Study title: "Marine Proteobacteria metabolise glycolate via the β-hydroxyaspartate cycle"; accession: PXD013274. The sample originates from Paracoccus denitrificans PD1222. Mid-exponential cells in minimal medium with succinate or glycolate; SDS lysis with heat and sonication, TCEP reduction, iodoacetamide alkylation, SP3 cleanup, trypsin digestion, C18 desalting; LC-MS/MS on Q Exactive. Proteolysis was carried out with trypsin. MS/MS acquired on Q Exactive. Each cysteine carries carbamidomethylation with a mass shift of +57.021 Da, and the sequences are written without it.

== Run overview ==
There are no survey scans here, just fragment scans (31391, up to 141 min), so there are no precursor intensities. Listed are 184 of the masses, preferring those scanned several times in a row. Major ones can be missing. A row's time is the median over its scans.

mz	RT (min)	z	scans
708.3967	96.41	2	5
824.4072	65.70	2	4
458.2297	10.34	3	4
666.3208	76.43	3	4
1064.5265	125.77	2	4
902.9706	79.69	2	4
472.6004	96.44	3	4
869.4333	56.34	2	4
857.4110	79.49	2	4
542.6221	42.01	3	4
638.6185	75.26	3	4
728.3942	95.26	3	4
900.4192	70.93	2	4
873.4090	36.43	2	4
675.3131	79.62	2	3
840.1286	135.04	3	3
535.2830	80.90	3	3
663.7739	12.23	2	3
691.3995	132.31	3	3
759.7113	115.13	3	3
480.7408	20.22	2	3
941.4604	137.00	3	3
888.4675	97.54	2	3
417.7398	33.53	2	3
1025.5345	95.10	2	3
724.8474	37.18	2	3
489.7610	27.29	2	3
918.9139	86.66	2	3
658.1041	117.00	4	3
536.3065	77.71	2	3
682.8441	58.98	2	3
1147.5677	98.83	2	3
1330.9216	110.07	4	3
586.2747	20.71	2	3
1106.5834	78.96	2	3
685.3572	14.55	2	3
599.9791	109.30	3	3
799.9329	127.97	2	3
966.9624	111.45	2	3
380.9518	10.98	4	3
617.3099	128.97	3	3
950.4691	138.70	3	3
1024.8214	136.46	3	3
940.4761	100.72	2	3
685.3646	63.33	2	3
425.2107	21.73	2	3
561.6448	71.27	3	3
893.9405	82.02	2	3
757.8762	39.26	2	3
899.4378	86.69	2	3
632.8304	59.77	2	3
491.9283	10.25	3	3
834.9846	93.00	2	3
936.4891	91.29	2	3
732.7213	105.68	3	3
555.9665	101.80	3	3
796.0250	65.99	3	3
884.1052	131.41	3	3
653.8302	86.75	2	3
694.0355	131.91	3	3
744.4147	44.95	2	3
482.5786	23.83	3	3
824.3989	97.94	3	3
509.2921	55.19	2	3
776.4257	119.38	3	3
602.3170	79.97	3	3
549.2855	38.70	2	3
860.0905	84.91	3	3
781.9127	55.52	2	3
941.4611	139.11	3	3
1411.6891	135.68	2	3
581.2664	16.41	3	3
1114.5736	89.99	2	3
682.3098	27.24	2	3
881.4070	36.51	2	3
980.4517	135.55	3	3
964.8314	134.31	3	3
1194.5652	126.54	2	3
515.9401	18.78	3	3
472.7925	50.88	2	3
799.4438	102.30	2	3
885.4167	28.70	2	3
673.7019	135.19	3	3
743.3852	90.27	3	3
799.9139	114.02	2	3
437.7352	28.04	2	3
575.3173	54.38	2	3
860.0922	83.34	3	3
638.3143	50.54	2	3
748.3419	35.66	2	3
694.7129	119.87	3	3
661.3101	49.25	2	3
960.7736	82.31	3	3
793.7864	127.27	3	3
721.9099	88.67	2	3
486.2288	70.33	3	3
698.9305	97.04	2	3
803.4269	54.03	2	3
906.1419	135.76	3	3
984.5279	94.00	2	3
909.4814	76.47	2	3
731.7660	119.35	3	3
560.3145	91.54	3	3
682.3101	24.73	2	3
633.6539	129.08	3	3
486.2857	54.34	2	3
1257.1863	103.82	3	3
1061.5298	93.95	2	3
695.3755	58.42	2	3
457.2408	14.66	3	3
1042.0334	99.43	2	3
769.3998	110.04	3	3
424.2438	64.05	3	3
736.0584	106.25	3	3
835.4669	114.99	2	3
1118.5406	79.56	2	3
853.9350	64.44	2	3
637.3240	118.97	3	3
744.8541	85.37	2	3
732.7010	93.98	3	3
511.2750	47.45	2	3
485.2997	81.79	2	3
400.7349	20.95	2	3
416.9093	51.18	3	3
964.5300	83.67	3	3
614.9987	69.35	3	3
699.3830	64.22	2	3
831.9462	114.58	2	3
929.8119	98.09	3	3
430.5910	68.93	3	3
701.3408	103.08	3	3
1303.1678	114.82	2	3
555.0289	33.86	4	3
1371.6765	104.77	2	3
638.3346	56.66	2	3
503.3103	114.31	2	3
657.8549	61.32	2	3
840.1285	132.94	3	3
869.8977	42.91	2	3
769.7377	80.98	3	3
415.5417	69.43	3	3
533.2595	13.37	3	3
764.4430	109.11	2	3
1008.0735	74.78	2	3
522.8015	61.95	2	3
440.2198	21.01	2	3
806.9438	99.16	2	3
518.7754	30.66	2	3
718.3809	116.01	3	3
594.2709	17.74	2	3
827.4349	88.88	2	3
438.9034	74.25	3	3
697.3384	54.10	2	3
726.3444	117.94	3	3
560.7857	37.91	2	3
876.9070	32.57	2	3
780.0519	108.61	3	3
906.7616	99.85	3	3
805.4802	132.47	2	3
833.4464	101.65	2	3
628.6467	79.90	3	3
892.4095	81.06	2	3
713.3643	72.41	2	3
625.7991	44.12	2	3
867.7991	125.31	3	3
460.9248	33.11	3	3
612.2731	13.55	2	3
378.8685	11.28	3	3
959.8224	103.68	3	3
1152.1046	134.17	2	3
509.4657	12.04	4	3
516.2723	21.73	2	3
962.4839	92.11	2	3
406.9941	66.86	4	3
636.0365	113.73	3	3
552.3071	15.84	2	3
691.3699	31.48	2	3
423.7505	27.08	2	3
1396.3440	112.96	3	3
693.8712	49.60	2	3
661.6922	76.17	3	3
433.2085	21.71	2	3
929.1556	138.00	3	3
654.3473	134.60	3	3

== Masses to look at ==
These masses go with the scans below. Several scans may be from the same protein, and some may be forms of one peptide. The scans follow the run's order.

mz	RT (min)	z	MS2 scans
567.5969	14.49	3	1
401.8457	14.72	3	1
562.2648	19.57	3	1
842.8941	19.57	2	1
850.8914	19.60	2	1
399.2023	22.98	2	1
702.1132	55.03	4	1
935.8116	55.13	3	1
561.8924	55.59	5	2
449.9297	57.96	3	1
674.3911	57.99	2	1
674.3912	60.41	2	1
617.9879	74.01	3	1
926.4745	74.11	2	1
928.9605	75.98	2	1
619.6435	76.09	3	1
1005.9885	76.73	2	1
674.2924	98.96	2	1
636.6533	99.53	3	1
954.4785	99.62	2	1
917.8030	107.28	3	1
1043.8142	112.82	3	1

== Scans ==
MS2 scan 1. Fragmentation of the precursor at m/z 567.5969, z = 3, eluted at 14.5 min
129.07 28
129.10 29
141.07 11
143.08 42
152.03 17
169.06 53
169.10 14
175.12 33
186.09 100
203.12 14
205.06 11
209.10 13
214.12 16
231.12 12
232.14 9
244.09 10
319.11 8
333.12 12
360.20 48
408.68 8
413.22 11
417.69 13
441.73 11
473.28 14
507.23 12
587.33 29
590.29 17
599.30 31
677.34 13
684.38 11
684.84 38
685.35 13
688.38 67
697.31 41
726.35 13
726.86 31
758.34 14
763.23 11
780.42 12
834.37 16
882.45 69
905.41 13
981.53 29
Fragment assignments: 129.07 -> internal GA, 169.06 -> b2-NH3, 175.12 -> y1, 186.09 -> b2, 205.06 -> internal M[+15.9949]G, 232.14 -> y2, 319.11 -> internal M[+15.9949]GN, 333.12 -> b3, 360.20 -> y4, 413.22 -> y8++, 441.73 -> y9++, 473.28 -> y5, 587.33 -> y6, 590.29 -> y12-H2O++, 599.30 -> y12++, 684.84 -> y14++, 688.38 -> y7, 726.35 -> y15-CH4SO++, 758.34 -> y15++, 882.45 -> y9, 981.53 -> y10
Candidate sequences:
- GQM[+15.9949]GNSEVGHTNIGAGR - very strong, 99%

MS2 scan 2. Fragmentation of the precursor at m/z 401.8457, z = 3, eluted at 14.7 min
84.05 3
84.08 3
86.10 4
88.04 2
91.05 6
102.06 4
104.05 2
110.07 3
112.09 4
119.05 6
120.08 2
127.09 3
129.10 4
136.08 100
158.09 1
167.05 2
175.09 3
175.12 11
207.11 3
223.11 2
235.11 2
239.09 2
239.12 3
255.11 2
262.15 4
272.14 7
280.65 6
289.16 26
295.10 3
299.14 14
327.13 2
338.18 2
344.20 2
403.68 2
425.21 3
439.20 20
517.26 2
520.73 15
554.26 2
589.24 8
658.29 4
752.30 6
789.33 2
Fragment assignments: 88.04 -> imm D, 104.05 -> imm M, 112.09 -> imm R-NH3, 136.08 -> imm Y, 158.09 -> y1-NH3, 175.12 -> y1, 207.11 -> internal YA-CO, 235.11 -> internal YA, 272.14 -> y2-NH3, 280.65 -> y4++, 289.16 -> y2, 299.14 -> a2, 327.13 -> b2, 403.68 -> y6++, 439.20 -> y7++, 520.73 -> y8++, 658.29 -> y5-NH3, 789.33 -> y6-NH3
Candidate sequences:
- YYAMDRDNR - very strong, 99%

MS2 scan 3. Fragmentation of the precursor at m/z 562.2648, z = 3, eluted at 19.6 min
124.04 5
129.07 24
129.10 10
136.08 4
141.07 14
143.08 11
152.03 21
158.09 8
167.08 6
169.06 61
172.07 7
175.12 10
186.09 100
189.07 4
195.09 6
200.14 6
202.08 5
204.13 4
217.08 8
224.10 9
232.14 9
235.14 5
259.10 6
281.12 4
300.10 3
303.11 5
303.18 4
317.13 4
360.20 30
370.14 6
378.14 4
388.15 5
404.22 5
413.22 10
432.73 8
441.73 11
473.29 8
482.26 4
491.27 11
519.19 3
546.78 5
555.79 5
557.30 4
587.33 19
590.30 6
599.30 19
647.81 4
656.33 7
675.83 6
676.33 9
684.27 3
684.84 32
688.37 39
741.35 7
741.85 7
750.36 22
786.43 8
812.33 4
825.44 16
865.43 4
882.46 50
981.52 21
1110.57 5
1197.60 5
Relative to scan 1, this peptide measures about 16.00 Da lighter. The peaks in common include scan 1's y6, y7, y8++, y9, y9++, y10, y12++ and y14++. Shifted by that mass, divided by the ion's charge: that scan's b3 to 317.13, y15++ to 750.36.
Fragment assignments: 129.07 -> internal GA, 158.09 -> a2, 169.06 -> b2-NH3, 172.07 -> internal GN, 175.12 -> y1, 186.09 -> b2, 189.07 -> internal MG, 195.09 -> internal GH, 202.08 -> internal NS, 217.08 -> internal SE, 232.14 -> y2, 259.10 -> internal GNS, 300.10 -> b3-NH3, 303.11 -> internal MGN, 303.18 -> y3, 317.13 -> b3, 360.20 -> y4, 388.15 -> internal GNSE, 404.22 -> y8-H2O++, 413.22 -> y8++, 432.73 -> y9-H2O++, 441.73 -> y9++, 482.26 -> y10-H2O++, 491.27 -> y10++, 546.78 -> y11-H2O++, 555.79 -> y11++, 587.33 -> y6, 590.30 -> y12-H2O++, 599.30 -> y12++, 647.81 -> y13-NH3++, 656.33 -> y13++, 675.83 -> y14-H2O++, 676.33 -> y14-NH3++, 684.84 -> y14++, 688.37 -> y7, 741.35 -> y15-H2O++, 741.85 -> y15-NH3++, 750.36 -> y15++, 825.44 -> y8, 865.43 -> y9-NH3, 882.46 -> y9, 981.52 -> y10, 1110.57 -> y11, 1197.60 -> y12
Candidate sequences:
- GQMGNSEVGHTNIGAGR - very strong, 99%

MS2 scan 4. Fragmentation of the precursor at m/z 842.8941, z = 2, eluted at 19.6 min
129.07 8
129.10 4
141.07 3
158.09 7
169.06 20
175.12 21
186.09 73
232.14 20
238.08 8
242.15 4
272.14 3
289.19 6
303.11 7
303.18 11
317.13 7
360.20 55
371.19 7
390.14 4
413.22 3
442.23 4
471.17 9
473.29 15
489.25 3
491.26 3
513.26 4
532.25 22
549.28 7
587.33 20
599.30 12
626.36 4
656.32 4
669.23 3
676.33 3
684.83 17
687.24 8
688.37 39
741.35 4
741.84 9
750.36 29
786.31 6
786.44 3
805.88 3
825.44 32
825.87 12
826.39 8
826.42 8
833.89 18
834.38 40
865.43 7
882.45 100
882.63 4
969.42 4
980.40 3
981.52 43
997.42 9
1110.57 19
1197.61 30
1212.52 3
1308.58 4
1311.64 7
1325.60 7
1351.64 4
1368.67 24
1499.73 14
The same neutral mass as scan 3, at another charge and at about the same time. Recurring here: scan 3's y10, y10++, y11, y12, y12++, y13++, y14++ and y15++.
Fragment assignments: 129.07 -> internal GA, 158.09 -> a2, 169.06 -> b2-NH3, 175.12 -> y1, 186.09 -> b2, 232.14 -> y2, 242.15 -> internal IGA, 303.11 -> internal MGN, 303.18 -> y3, 317.13 -> b3, 360.20 -> y4, 390.14 -> internal MGNS, 413.22 -> y8++, 471.17 -> b5-NH3, 473.29 -> y5, 491.26 -> y10++, 587.33 -> y6, 599.30 -> y12++, 656.32 -> y13++, 676.33 -> y14-NH3++, 684.83 -> y14++, 687.24 -> b7-NH3, 688.37 -> y7, 741.35 -> y15-H2O++, 741.84 -> y15-NH3++, 750.36 -> y15++, 786.31 -> b8-NH3, 805.88 -> y16-NH3++, 825.44 -> y8, 833.89 -> prec-H2O++, 834.38 -> prec-NH3++, 865.43 -> y9-NH3, 882.45 -> y9, 980.40 -> b10-NH3, 981.52 -> y10, 997.42 -> b10, 1110.57 -> y11, 1197.61 -> y12, 1212.52 -> b12, 1308.58 -> b13-NH3, 1311.64 -> y13, 1325.60 -> b13, 1351.64 -> y14-NH3, 1368.67 -> y14, 1499.73 -> y15
Candidate sequences:
- GQMGNSEVGHTNIGAGR - very strong, 99%

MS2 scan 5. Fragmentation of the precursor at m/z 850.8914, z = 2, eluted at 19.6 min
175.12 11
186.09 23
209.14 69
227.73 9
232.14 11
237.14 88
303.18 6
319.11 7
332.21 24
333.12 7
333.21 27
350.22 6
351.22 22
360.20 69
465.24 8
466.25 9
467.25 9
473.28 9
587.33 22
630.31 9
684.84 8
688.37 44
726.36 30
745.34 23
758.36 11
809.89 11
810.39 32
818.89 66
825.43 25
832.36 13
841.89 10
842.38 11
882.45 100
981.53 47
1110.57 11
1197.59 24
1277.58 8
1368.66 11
Same neutral mass as scan 1, at another charge, but 5 min later. The peaks in common include that scan's y4, y5, y6, y7, y9, y10, y14++ and y15++.
Fragment assignments: 175.12 -> y1, 186.09 -> b2, 232.14 -> y2, 303.18 -> y3, 319.11 -> internal M[+15.9949]GN, 333.12 -> b3, 360.20 -> y4, 473.28 -> y5, 587.33 -> y6, 684.84 -> y14++, 688.37 -> y7, 726.36 -> y15-CH4SO++, 758.36 -> y15++, 818.89 -> prec-CH4SO++, 825.43 -> y8, 841.89 -> prec-H2O++, 842.38 -> prec-NH3++, 882.45 -> y9, 981.53 -> y10, 1110.57 -> y11, 1197.59 -> y12, 1277.58 -> b13-CH4SO, 1368.66 -> y14
Candidate sequences:
- GQM[+15.9949]GNSEVGHTNIGAGR - very strong, 99%

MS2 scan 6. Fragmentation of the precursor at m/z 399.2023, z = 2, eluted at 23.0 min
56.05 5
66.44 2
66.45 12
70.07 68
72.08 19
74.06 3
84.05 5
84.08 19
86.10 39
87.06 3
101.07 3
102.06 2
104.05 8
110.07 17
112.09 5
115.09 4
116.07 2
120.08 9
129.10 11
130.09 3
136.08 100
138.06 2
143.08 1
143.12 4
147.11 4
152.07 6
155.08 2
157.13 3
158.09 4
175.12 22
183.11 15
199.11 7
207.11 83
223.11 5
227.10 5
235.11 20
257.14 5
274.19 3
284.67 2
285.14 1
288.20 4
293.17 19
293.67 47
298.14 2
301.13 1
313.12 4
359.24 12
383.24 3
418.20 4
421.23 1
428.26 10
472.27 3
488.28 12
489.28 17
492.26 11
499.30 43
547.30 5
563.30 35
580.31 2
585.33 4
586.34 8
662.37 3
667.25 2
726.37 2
Fragment assignments: 72.08 -> imm V, 104.05 -> imm M, 112.09 -> imm R-NH3, 136.08 -> imm Y, 158.09 -> y1-NH3, 175.12 -> y1, 207.11 -> a2, 235.11 -> b2, 274.19 -> y2, 421.23 -> y3, 428.26 -> y4-CH4SO, 492.26 -> y4, 499.30 -> y5-CH4SO, 563.30 -> y5, 662.37 -> y6-CH4SO, 726.37 -> y6
Candidate sequences:
- AYAAM[+15.9949]VR - very strong, 99%

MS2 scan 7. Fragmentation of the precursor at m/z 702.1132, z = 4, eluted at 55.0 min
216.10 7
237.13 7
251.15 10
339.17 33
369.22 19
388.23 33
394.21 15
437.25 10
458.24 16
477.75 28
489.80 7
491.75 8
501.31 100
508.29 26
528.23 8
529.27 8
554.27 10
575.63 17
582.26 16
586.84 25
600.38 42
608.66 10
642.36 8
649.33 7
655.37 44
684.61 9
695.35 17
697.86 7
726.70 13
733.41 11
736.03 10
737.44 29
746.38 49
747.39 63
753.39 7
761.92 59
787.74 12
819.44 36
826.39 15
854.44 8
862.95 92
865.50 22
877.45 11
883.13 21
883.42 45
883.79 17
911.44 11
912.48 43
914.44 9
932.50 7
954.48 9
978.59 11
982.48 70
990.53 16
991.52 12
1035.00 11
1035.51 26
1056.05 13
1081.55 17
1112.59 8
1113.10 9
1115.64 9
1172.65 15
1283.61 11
Fragment assignments: 216.10 -> b3, 237.13 -> internal VH, 251.15 -> internal HL, 369.22 -> y7++, 388.23 -> y4, 437.25 -> y12+++, 489.80 -> y9++, 491.75 -> b11++, 501.31 -> y5, 508.29 -> y15+++, 554.27 -> a7, 575.63 -> y17+++, 582.26 -> b7, 586.84 -> y11++, 600.38 -> y6, 608.66 -> y18+++, 655.37 -> y12++, 695.35 -> b8, 697.86 -> prec-NH3++++, 733.41 -> y14++, 736.03 -> b23+++, 737.44 -> y7, 761.92 -> y15++, 787.74 -> y23+++, 819.44 -> y16++, 826.39 -> b9, 854.44 -> y17-NH3++, 862.95 -> y17++, 865.50 -> y8, 883.13 -> y27+++, 912.48 -> y18++, 914.44 -> b20++, 954.48 -> a11, 978.59 -> y9, 982.48 -> b11, 990.53 -> y20++, 1035.00 -> b22++, 1035.51 -> b22++ isotope, 1056.05 -> y21++, 1081.55 -> b12, 1112.59 -> y22++, 1115.64 -> y10, 1283.61 -> b14
Candidate sequences:
- ASGGTAHLMGVVSDGGVHGHIQHVIAAAR - very strong, 99%

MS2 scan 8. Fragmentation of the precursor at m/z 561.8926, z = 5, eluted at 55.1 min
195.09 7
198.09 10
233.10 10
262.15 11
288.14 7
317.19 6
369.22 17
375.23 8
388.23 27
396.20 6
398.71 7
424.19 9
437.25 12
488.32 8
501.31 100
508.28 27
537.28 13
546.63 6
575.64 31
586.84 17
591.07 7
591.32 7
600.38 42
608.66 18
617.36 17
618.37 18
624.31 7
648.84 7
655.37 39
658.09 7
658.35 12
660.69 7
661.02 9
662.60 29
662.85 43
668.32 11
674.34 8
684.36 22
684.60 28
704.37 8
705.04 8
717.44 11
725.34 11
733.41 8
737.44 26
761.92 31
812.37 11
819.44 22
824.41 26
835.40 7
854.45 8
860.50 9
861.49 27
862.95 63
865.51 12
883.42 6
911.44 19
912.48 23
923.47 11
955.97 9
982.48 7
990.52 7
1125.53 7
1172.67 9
Same neutral mass as scan 7, at another charge and at about the same time. Shared peaks include scan 7's y15++, y15+++, y16++, y17++, y17+++, y18++, y18+++ and y20++.
Fragment assignments: 195.09 -> internal HG, 198.09 -> b3-H2O, 288.14 -> internal MGV, 317.19 -> y3, 369.22 -> y7++, 388.23 -> y4, 437.25 -> y12+++, 501.31 -> y5, 508.28 -> y15+++, 546.63 -> y16+++, 575.64 -> y17+++, 586.84 -> y11++, 600.38 -> y6, 608.66 -> y18+++, 655.37 -> y12++, 660.69 -> y20+++, 661.02 -> y20+++ isotope, 704.37 -> y21+++, 733.41 -> y14++, 737.44 -> y7, 761.92 -> y15++, 819.44 -> y16++, 854.45 -> y17-NH3++, 862.95 -> y17++, 865.51 -> y8, 883.42 -> b10, 912.48 -> y18++, 982.48 -> b11, 990.52 -> y20++, 1172.67 -> y11
Candidate sequences:
- ASGGTAHLMGVVSDGGVHGHIQHVIAAAR - very strong, 99%

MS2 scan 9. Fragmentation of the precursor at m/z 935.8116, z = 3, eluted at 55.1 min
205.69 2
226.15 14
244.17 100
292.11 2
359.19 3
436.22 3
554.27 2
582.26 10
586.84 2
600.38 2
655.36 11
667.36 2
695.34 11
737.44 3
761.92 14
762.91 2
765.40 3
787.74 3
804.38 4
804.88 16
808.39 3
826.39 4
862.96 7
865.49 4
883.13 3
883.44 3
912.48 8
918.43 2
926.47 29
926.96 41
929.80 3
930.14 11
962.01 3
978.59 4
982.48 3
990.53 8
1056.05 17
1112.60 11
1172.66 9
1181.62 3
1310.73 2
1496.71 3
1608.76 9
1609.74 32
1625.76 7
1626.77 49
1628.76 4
The same neutral mass as scan 7, at another charge and at about the same time. Recurring here: scan 7's y12++, y15++, y17++, y18++, y20++, y21++, y22++ and y27+++.
Fragment assignments: 554.27 -> a7, 582.26 -> b7, 586.84 -> y11++, 600.38 -> y6, 655.36 -> y12++, 667.36 -> a8, 695.34 -> b8, 737.44 -> y7, 761.92 -> y15++, 826.39 -> b9, 862.96 -> y17++, 865.49 -> y8, 883.13 -> y27+++, 912.48 -> y18++, 929.80 -> prec-H2O+++, 930.14 -> prec-NH3+++, 962.01 -> y19++, 978.59 -> y9, 982.48 -> b11, 990.53 -> y20++, 1056.05 -> y21++, 1112.60 -> y22++, 1172.66 -> y11, 1496.71 -> b17
Candidate sequences:
- ASGGTAHLMGVVSDGGVHGHIQHVIAAAR - strong, 90%

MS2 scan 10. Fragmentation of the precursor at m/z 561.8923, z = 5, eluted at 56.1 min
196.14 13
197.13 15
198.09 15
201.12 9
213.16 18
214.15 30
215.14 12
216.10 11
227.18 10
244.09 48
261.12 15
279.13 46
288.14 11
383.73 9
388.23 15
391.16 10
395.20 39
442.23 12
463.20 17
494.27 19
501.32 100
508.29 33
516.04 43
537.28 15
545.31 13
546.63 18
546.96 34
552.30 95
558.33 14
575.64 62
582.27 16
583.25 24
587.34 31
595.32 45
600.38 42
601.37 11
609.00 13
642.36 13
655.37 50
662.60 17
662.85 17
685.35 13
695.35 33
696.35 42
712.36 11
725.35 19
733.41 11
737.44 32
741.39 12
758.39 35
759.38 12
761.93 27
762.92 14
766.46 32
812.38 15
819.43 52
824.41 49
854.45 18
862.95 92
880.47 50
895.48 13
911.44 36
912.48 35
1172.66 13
The same neutral mass as scan 7, at another charge. Recurring here: scan 7's y12++, y14++, y15++, y15+++, y16++, y17++, y17+++ and y18++.
Fragment assignments: 198.09 -> b3-H2O, 216.10 -> b3, 288.14 -> internal MGV, 388.23 -> y4, 501.32 -> y5, 508.29 -> y15+++, 546.63 -> y16+++, 546.96 -> y16+++ isotope, 558.33 -> y10++, 575.64 -> y17+++, 582.27 -> b7, 600.38 -> y6, 655.37 -> y12++, 695.35 -> b8, 733.41 -> y14++, 737.44 -> y7, 761.93 -> y15++, 819.43 -> y16++, 854.45 -> y17-NH3++, 862.95 -> y17++, 912.48 -> y18++, 1172.66 -> y11
Candidate sequences:
- ASGGTAHLMGVVSDGGVHGHIQHVIAAAR - very strong, 99%

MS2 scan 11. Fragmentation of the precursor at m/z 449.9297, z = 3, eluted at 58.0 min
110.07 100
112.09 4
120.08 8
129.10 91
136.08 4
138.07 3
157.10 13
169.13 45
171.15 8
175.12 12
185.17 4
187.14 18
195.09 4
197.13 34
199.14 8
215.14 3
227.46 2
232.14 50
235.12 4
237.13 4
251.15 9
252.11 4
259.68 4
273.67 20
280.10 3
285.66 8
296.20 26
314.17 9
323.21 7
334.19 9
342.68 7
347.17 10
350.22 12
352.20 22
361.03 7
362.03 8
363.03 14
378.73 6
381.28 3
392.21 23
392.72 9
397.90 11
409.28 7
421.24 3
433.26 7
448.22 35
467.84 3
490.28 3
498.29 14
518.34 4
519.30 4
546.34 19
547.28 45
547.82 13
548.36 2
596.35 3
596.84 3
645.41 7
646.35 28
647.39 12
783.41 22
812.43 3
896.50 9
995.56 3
Fragment assignments: 110.07 -> imm H, 112.09 -> imm R-NH3, 129.10 -> a2, 157.10 -> b2, 169.13 -> internal VP-CO, 171.15 -> internal VV-CO, 175.12 -> y1, 197.13 -> internal VP, 199.14 -> internal VV, 232.14 -> y2, 237.13 -> internal HV, 251.15 -> internal IH, 296.20 -> internal VPV, 347.17 -> y3, 350.22 -> internal VIH, 392.21 -> y7++, 397.90 -> y11+++, 409.28 -> internal PVVI, 448.22 -> y4, 498.29 -> y9++, 546.34 -> internal PVVIH, 547.28 -> y5, 547.82 -> y10++, 596.35 -> y11++, 596.84 -> y11++ isotope, 645.41 -> internal PVVIHV, 646.35 -> y6, 783.41 -> y7, 896.50 -> y8, 995.56 -> y9
Candidate sequences:
- GVPVVIHVVTDGR - very strong, 99%

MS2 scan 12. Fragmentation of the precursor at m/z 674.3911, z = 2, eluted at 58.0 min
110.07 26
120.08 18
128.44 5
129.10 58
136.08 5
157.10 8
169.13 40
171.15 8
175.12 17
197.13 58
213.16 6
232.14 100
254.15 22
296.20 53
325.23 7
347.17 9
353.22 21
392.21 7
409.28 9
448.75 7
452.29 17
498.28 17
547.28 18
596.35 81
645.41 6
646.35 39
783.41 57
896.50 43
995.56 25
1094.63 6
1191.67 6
Same neutral mass as scan 11, at another charge and at about the same time. Shared peaks include that scan's y5, y6, y7, y7++, y8, y9, y9++ and y11++.
Fragment assignments: 110.07 -> imm H, 129.10 -> a2, 157.10 -> b2, 169.13 -> internal VP-CO, 175.12 -> y1, 197.13 -> internal VP, 213.16 -> internal VI, 232.14 -> y2, 254.15 -> b3, 296.20 -> internal VPV, 347.17 -> y3, 353.22 -> b4, 392.21 -> y7++, 409.28 -> internal PVVI, 448.75 -> y8++, 452.29 -> b5, 498.28 -> y9++, 547.28 -> y5, 596.35 -> y11++, 645.41 -> internal PVVIHV, 646.35 -> y6, 783.41 -> y7, 896.50 -> y8, 995.56 -> y9, 1094.63 -> y10
Candidate sequences:
- GVPVVIHVVTDGR - very strong, 99%

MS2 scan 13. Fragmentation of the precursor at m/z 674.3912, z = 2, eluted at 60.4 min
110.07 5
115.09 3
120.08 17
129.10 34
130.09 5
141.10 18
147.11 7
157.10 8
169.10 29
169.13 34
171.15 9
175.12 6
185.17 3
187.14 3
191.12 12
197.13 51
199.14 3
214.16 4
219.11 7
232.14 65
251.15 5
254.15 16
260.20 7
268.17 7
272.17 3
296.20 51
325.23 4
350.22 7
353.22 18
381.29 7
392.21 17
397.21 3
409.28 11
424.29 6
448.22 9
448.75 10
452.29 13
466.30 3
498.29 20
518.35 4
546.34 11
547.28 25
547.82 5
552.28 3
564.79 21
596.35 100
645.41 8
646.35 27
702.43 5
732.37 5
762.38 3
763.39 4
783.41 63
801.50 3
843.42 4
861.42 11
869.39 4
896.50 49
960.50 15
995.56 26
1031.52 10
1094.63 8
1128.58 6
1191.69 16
Same precursor as scan 12, but 2 min later. The peaks in common include scan 12's y7, y7++, y8, y8++, y9, y9++, y10 and y11++.
Fragment assignments: 110.07 -> imm H, 129.10 -> a2, 157.10 -> b2, 169.13 -> internal VP-CO, 171.15 -> internal VV-CO, 175.12 -> y1, 197.13 -> internal VP, 199.14 -> internal VV, 232.14 -> y2, 251.15 -> internal IH, 254.15 -> b3, 296.20 -> internal VPV, 325.23 -> a4, 350.22 -> internal VIH, 353.22 -> b4, 392.21 -> y7++, 409.28 -> internal PVVI, 424.29 -> a5, 448.22 -> y4, 448.75 -> y8++, 452.29 -> b5, 498.29 -> y9++, 546.34 -> internal PVVIH, 547.28 -> y5, 547.82 -> y10++, 596.35 -> y11++, 645.41 -> internal PVVIHV, 646.35 -> y6, 702.43 -> b7, 783.41 -> y7, 801.50 -> b8, 896.50 -> y8, 995.56 -> y9, 1094.63 -> y10, 1191.69 -> y11
Candidate sequences:
- GVPVVIHVVTDGR - very strong, 99%
Probably mixed in: FAPAVEDEVEIK, charge 2, m/z 673.85; its peaks: 147.11 -> y1, 219.11 -> b2, 260.20 -> y2, 732.37 -> y6, 861.42 -> y7, 1031.52 -> y9, 1128.58 -> y10

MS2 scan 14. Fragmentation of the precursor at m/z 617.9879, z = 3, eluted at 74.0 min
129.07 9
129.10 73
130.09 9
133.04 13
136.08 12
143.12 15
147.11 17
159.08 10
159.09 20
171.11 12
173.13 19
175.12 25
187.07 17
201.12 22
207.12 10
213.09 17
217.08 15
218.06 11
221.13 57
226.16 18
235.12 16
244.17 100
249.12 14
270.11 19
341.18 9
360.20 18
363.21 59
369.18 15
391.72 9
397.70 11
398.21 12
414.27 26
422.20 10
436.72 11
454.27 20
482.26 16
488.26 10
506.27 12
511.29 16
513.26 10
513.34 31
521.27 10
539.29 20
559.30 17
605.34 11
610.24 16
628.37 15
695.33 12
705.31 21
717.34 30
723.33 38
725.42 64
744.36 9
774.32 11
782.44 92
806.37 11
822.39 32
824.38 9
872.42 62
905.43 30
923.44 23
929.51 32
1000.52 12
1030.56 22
Fragment assignments: 129.10 -> y1-H2O, 130.09 -> y1-NH3, 133.04 -> imm C(cam), 143.12 -> internal GL-CO, 147.11 -> y1, 159.08 -> internal GT, 171.11 -> internal GL, 173.13 -> internal VT-CO, 201.12 -> internal VT, 207.12 -> internal PH-CO, 213.09 -> internal PD, 218.06 -> b2, 221.13 -> internal TF-CO, 226.16 -> y2-H2O, 235.12 -> internal PH, 244.17 -> y2, 249.12 -> internal TF, 270.11 -> internal GPD, 363.21 -> y7++, 369.18 -> internal GPDV, 391.72 -> y8++, 414.27 -> y4, 482.26 -> internal PDVGL, 506.27 -> internal PHGTL, 513.34 -> y5, 605.34 -> internal PHGTLV, 610.24 -> b6, 628.37 -> y6, 695.33 -> a7, 705.31 -> b7-H2O, 723.33 -> b7, 725.42 -> y7, 782.44 -> y8, 822.39 -> b8, 905.43 -> b9-H2O, 923.44 -> b9, 929.51 -> y9, 1030.56 -> y10
Candidate sequences:
- GCPHGTLVTFGPDVGLPK - very strong, 99%

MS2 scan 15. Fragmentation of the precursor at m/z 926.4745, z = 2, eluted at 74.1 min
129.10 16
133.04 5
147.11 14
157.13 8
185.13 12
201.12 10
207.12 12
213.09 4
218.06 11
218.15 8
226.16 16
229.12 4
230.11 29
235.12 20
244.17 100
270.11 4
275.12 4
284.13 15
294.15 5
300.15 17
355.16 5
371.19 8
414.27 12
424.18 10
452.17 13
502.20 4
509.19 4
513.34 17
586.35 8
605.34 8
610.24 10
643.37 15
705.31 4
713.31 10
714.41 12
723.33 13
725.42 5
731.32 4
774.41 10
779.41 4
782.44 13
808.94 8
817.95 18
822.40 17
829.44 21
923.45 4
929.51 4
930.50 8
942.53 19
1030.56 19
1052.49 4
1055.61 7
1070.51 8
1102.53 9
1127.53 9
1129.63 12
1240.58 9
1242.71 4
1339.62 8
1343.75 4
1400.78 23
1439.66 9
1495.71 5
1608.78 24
Same neutral mass as scan 14, in a different charge state and at about the same time. Shared peaks include that scan's y1, y2, y4, y5, y7, y8, y9 and y10.
Fragment assignments: 129.10 -> y1-H2O, 133.04 -> imm C(cam), 147.11 -> y1, 201.12 -> internal VT, 207.12 -> internal PH-CO, 213.09 -> internal PD, 218.06 -> b2, 226.16 -> y2-H2O, 235.12 -> internal PH, 244.17 -> y2, 270.11 -> internal GPD, 414.27 -> y4, 424.18 -> a4, 452.17 -> b4, 509.19 -> b5, 513.34 -> y5, 605.34 -> internal PHGTLV, 610.24 -> b6, 705.31 -> b7-H2O, 723.33 -> b7, 725.42 -> y7, 782.44 -> y8, 808.94 -> y16-H2O++, 817.95 -> y16++, 822.40 -> b8, 923.45 -> b9, 929.51 -> y9, 1030.56 -> y10, 1052.49 -> b10-H2O, 1070.51 -> b10, 1127.53 -> b11, 1129.63 -> y11, 1242.71 -> y12, 1339.62 -> b13, 1343.75 -> y13, 1400.78 -> y14, 1495.71 -> b15, 1608.78 -> b16
Candidate sequences:
- GCPHGTLVTFGPDVGLPK - very strong, 99%

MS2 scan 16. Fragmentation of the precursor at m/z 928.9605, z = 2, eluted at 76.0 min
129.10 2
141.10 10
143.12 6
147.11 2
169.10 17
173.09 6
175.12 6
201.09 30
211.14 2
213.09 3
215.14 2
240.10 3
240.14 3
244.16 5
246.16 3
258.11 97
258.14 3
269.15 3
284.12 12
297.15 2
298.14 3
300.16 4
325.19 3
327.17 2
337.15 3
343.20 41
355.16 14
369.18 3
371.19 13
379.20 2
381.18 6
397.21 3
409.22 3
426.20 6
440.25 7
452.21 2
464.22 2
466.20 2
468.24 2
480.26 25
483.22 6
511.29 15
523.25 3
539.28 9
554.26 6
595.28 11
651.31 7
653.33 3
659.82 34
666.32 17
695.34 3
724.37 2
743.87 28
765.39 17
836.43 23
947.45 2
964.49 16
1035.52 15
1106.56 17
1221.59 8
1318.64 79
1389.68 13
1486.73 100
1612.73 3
Fragment assignments: 141.10 -> internal PA-CO, 169.10 -> internal PA, 173.09 -> a2, 175.12 -> y1, 201.09 -> b2, 211.14 -> internal LP, 213.09 -> internal PD, 240.10 -> b3-H2O, 246.16 -> y2, 258.11 -> b3, 284.12 -> internal APD, 300.16 -> internal EGL, 343.20 -> a4, 355.16 -> internal APDA, 371.19 -> b4, 381.18 -> internal PAPD, 397.21 -> internal EGLP, 409.22 -> y3, 440.25 -> a5, 452.21 -> internal PAPDA, 468.24 -> b5, 480.26 -> y4, 483.22 -> internal PDAAQ, 511.29 -> a6, 523.25 -> internal PAPDAA, 539.28 -> b6, 554.26 -> internal PDAAQA, 595.28 -> y5, 651.31 -> y13-NH3++, 659.82 -> y13++, 666.32 -> y6, 695.34 -> y14++, 743.87 -> y15++, 765.39 -> y7, 836.43 -> y8, 964.49 -> y9, 1035.52 -> y10, 1106.56 -> y11, 1221.59 -> y12, 1318.64 -> y13, 1389.68 -> y14, 1486.73 -> y15
Candidate sequences:
- AEGLPAPDAAQAVADAYAR - very strong, 99%

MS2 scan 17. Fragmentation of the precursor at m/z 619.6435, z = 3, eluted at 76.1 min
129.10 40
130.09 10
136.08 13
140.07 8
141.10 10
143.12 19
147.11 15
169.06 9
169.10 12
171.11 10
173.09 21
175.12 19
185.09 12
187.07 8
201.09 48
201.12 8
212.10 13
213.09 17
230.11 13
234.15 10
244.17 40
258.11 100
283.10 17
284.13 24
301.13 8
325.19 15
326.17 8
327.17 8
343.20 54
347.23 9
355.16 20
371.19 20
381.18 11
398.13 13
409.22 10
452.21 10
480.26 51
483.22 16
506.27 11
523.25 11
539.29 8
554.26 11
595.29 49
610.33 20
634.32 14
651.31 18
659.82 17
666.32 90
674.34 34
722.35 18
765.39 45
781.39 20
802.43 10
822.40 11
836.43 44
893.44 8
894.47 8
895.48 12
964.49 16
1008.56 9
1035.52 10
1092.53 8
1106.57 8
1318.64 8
The same neutral mass as scan 16, at another charge and at about the same time. The peaks in common include scan 16's y6, y7, y8, y9, y10, y11, y13 and y13++.
Fragment assignments: 136.08 -> imm Y, 141.10 -> internal PA-CO, 143.12 -> internal GL-CO, 169.06 -> internal EG-H2O, 169.10 -> internal PA, 171.11 -> internal GL, 173.09 -> a2, 175.12 -> y1, 185.09 -> internal PD-CO, 187.07 -> internal EG, 201.09 -> b2, 213.09 -> internal PD, 230.11 -> a3, 258.11 -> b3, 284.13 -> internal APD, 343.20 -> a4, 355.16 -> internal APDA, 371.19 -> b4, 381.18 -> internal PAPD, 409.22 -> y3, 452.21 -> internal PAPDA, 480.26 -> y4, 483.22 -> internal PDAAQ, 523.25 -> internal PAPDAA, 539.29 -> b6, 554.26 -> internal PDAAQA, 595.29 -> y5, 651.31 -> y13-NH3++, 659.82 -> y13++, 666.32 -> y6, 765.39 -> y7, 822.40 -> b9, 836.43 -> y8, 893.44 -> b10, 964.49 -> y9, 1035.52 -> y10, 1092.53 -> b12, 1106.57 -> y11, 1318.64 -> y13
Candidate sequences:
- AEGLPAPDAAQAVADAYAR - very strong, 99%

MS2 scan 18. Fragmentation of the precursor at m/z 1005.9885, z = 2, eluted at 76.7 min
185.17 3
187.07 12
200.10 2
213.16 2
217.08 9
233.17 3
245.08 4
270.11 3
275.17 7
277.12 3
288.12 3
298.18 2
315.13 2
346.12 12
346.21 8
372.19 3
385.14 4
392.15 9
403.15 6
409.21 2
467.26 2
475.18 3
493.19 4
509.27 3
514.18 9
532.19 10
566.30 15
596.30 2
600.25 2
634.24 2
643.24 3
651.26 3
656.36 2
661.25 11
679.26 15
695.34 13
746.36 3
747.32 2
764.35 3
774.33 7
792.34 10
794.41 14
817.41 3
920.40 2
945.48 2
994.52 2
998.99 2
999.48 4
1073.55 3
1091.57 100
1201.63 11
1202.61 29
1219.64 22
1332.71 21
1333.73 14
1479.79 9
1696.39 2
Fragment assignments: 187.07 -> b2, 200.10 -> internal AGA, 217.08 -> internal TD, 245.08 -> internal DE, 270.11 -> b3-H2O, 275.17 -> y3, 277.12 -> internal EF, 288.12 -> b3, 298.18 -> internal PTV, 346.12 -> internal ETD, 346.21 -> y4, 385.14 -> b4-H2O, 392.15 -> internal DEF, 403.15 -> b4, 493.19 -> internal TDEF, 509.27 -> y5, 514.18 -> b5-H2O, 532.19 -> b5, 566.30 -> y6, 651.26 -> a6, 661.25 -> b6-H2O, 679.26 -> b6, 695.34 -> y7, 764.35 -> a7, 774.33 -> b7-H2O, 792.34 -> b7, 794.41 -> y8, 920.40 -> b8, 994.52 -> y10, 1073.55 -> y11-H2O, 1091.57 -> y11, 1201.63 -> y12-H2O, 1202.61 -> y12-NH3, 1219.64 -> y12, 1332.71 -> y13, 1479.79 -> y14
Candidate sequences:
- GETDEFIQPTVVEGYAGAK - very strong, 99%

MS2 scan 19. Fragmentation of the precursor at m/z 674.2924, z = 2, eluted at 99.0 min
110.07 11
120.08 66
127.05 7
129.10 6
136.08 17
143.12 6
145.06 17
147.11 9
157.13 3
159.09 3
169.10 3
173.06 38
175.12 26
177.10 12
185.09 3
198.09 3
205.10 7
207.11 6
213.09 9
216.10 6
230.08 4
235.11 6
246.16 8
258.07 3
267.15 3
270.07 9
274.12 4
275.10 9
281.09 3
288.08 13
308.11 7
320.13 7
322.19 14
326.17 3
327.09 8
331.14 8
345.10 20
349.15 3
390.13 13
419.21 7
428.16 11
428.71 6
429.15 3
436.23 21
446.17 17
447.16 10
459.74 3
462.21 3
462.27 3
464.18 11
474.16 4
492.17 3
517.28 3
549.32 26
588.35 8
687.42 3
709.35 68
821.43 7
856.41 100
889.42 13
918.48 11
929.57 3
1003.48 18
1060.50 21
Fragment assignments: 120.08 -> imm F, 145.06 -> a2, 173.06 -> b2, 175.12 -> y1, 177.10 -> internal GF-CO, 205.10 -> internal GF, 230.08 -> internal GDG, 270.07 -> b3-H2O, 274.12 -> internal CL, 288.08 -> b3, 308.11 -> internal FC, 320.13 -> internal DGF, 322.19 -> y2, 327.09 -> b4-H2O, 345.10 -> b4, 419.21 -> y3-NH3, 428.71 -> y6++, 436.23 -> y3, 464.18 -> a5, 474.16 -> b5-H2O, 492.17 -> b5, 549.32 -> y4, 709.35 -> y5, 856.41 -> y6, 1003.48 -> y7, 1060.50 -> y8
Candidate sequences:
- DGDGFFCLNFR - very strong, 99%
Probably mixed in: LFAHEYAGITPDIMMIAK, charge 3, m/z 674.35; its peaks: 147.11 -> y1, 462.27 -> y4, 821.43 -> y7, 889.42 -> b8, 918.48 -> y8

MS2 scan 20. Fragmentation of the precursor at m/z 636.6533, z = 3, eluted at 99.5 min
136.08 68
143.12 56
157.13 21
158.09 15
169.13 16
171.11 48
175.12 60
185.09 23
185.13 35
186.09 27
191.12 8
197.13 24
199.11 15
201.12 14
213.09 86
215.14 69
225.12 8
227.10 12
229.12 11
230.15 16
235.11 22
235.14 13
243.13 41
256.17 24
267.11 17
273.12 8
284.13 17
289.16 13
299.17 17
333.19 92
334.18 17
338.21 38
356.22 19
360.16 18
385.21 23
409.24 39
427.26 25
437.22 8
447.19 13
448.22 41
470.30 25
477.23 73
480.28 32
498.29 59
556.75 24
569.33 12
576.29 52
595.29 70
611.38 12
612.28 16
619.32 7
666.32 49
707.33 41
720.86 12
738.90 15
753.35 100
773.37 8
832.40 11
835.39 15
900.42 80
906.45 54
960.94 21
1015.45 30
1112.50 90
Fragment assignments: 157.13 -> internal LA-CO, 158.09 -> y1-NH3, 175.12 -> y1, 185.09 -> internal PD-CO, 185.13 -> internal LA, 186.09 -> internal GQ, 213.09 -> internal PD, 215.14 -> a2, 225.12 -> b2-H2O, 235.11 -> internal FS, 243.13 -> b2, 256.17 -> internal LAA, 299.17 -> internal IGQ, 333.19 -> y3, 338.21 -> b3-H2O, 356.22 -> b3, 360.16 -> internal PDF, 409.24 -> b4-H2O, 427.26 -> b4, 447.19 -> internal PDFS, 448.22 -> y4, 480.28 -> b5-H2O, 498.29 -> b5, 556.75 -> y10++, 595.29 -> y5, 611.38 -> b6, 666.32 -> y6, 753.35 -> y7, 900.42 -> y8, 1015.45 -> y9, 1112.50 -> y10
Candidate sequences:
- EILAAIGQPDFSAFDTGR - very strong, 99%
Probably mixed in: AVADFEYEFQMVGMNR, charge 3, m/z 636.29; its peaks: 171.11 -> b2, 289.16 -> y2, 477.23 -> y4, 576.29 -> y5, 707.33 -> y6, 835.39 -> y7

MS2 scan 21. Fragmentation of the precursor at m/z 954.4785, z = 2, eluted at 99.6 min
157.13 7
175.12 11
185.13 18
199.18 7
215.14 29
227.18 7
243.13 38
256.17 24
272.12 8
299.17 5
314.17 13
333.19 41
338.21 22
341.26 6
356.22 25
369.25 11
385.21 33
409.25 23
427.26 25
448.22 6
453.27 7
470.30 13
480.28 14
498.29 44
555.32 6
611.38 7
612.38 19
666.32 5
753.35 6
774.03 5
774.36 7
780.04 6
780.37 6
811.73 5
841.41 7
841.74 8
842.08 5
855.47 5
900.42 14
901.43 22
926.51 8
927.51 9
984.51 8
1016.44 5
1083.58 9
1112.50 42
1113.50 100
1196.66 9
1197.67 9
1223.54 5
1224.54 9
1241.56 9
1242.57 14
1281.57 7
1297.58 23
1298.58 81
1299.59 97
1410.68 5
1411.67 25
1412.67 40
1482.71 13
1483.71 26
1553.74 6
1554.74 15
The same neutral mass as scan 20, in a different charge state and at about the same time. Recurring here: scan 20's b6, y1, y3, y4, y6, y7, y8 and y10.
Fragment assignments: 175.12 -> y1, 215.14 -> a2, 243.13 -> b2, 256.17 -> internal LAA, 299.17 -> internal IGQ, 333.19 -> y3, 338.21 -> b3-H2O, 356.22 -> b3, 369.25 -> internal ILAA, 409.25 -> b4-H2O, 427.26 -> b4, 448.22 -> y4, 470.30 -> a5, 480.28 -> b5-H2O, 498.29 -> b5, 611.38 -> b6, 666.32 -> y6, 753.35 -> y7, 900.42 -> y8, 1112.50 -> y10, 1223.54 -> y11-NH3, 1297.58 -> y12
Candidate sequences:
- EILAAIGQPDFSAFDTGR - very strong, 99%

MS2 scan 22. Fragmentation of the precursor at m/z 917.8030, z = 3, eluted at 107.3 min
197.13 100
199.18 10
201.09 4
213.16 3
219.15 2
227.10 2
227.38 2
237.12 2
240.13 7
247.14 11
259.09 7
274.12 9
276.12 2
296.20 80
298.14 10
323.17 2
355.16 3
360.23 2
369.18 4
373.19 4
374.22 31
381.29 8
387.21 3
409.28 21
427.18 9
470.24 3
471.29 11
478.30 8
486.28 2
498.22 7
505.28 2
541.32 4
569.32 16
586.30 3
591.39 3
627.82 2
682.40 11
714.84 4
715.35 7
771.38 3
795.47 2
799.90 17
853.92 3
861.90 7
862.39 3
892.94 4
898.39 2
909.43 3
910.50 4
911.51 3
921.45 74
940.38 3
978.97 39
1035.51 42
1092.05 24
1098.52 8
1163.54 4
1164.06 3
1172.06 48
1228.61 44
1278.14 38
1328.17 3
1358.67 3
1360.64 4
Fragment assignments: 197.13 -> b2, 213.16 -> internal VL, 227.10 -> internal PE, 274.12 -> internal LC, 296.20 -> b3, 355.16 -> internal PEQ, 373.19 -> internal VLC, 374.22 -> y3, 381.29 -> a4, 387.21 -> internal LCI, 409.28 -> b4, 470.24 -> internal SRPE, 486.28 -> internal VLCI, 586.30 -> y5, 627.82 -> y11++, 682.40 -> b6, 714.84 -> y13++, 771.38 -> y14++, 799.90 -> y15++, 892.94 -> y16++, 910.50 -> b8, 921.45 -> y17++, 978.97 -> y18++, 1035.51 -> y19++, 1092.05 -> y20++, 1098.52 -> y10, 1163.54 -> y21-NH3++, 1172.06 -> y21++, 1228.61 -> y22++, 1278.14 -> y23++
Candidate sequences:
- PVVLCILDGWGISSRPEQSAPDQAR - very strong, 99%

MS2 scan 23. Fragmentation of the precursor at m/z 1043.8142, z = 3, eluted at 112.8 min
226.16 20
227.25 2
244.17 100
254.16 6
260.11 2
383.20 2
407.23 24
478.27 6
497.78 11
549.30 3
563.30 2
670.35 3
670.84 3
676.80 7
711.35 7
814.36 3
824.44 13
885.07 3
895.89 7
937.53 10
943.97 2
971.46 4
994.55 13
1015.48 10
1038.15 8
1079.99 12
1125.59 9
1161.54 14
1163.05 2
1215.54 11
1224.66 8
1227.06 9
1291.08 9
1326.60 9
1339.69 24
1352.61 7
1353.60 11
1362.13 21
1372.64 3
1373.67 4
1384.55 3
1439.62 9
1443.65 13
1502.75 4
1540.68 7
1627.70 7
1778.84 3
Fragment assignments: 226.16 -> y2-H2O, 244.17 -> y2, 254.16 -> b2, 260.11 -> internal MQ, 383.20 -> b3, 407.23 -> y3, 478.27 -> y4, 497.78 -> b9++, 549.30 -> y5, 563.30 -> b10++, 670.35 -> b12++, 676.80 -> y11++, 711.35 -> b6, 814.36 -> y14++, 824.44 -> b7, 895.89 -> y15++, 937.53 -> b8, 971.46 -> y8, 994.55 -> b9, 1015.48 -> b18++, 1038.15 -> prec-NH3+++, 1079.99 -> b19++, 1125.59 -> b10, 1161.54 -> b20++, 1215.54 -> y10, 1224.66 -> b11, 1227.06 -> b21++, 1291.08 -> b22++, 1326.60 -> b23++, 1339.69 -> b12, 1352.61 -> y11, 1353.60 -> b24-NH3++, 1362.13 -> b24++, 1439.62 -> y12, 1443.65 -> b25++, 1502.75 -> b13, 1540.68 -> y13, 1627.70 -> y14
Candidate sequences:
- RPEWAALLGMVDYSTSHDEYMQAAYPK - strong, 90%

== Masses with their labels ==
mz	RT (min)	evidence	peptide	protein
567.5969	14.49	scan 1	GQM[+15.9949]GNSEVGHTNIGAGR	gpmI
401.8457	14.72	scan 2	YYAMDRDNR	gpmI
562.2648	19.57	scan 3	GQMGNSEVGHTNIGAGR	gpmI
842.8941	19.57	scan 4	GQMGNSEVGHTNIGAGR	gpmI
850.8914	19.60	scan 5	GQM[+15.9949]GNSEVGHTNIGAGR	gpmI
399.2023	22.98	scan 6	AYAAM[+15.9949]VR	gpmI
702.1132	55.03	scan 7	ASGGTAHLMGVVSDGGVHGHIQHVIAAAR	gpmI
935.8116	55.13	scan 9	ASGGTAHLMGVVSDGGVHGHIQHVIAAAR	gpmI
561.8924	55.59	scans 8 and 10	ASGGTAHLMGVVSDGGVHGHIQHVIAAAR	gpmI
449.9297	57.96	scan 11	GVPVVIHVVTDGR	gpmI
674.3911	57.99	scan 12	GVPVVIHVVTDGR	gpmI
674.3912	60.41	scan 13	GVPVVIHVVTDGR	gpmI
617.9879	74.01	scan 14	GCPHGTLVTFGPDVGLPK	gpmI
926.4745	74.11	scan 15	GCPHGTLVTFGPDVGLPK	gpmI
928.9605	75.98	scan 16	AEGLPAPDAAQAVADAYAR	gpmI
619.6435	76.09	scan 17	AEGLPAPDAAQAVADAYAR	gpmI
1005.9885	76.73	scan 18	GETDEFIQPTVVEGYAGAK	gpmI
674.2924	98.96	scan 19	DGDGFFCLNFR	gpmI
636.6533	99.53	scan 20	EILAAIGQPDFSAFDTGR	gpmI
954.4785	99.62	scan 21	EILAAIGQPDFSAFDTGR	gpmI
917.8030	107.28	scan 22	PVVLCILDGWGISSRPEQSAPDQAR	gpmI
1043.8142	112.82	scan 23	RPEWAALLGMVDYSTSHDEYMQAAYPK	gpmI

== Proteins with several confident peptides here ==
- Scans 1, 2, 3, 4, 5, 6, 7, 8, 9, 10, 11, 12, 13, 14, 15, 16, 17, 18, 19, 20, 21, 22 and 23: 12 peptides of 2,3-bisphosphoglycerate-independent phosphoglycerate mutase (gpmI, A1B4Z9). These scans cover residues 6-30, 40-74, 107-135, 141-153, 184-192, 199-254 and 260-304 of its 507 residues.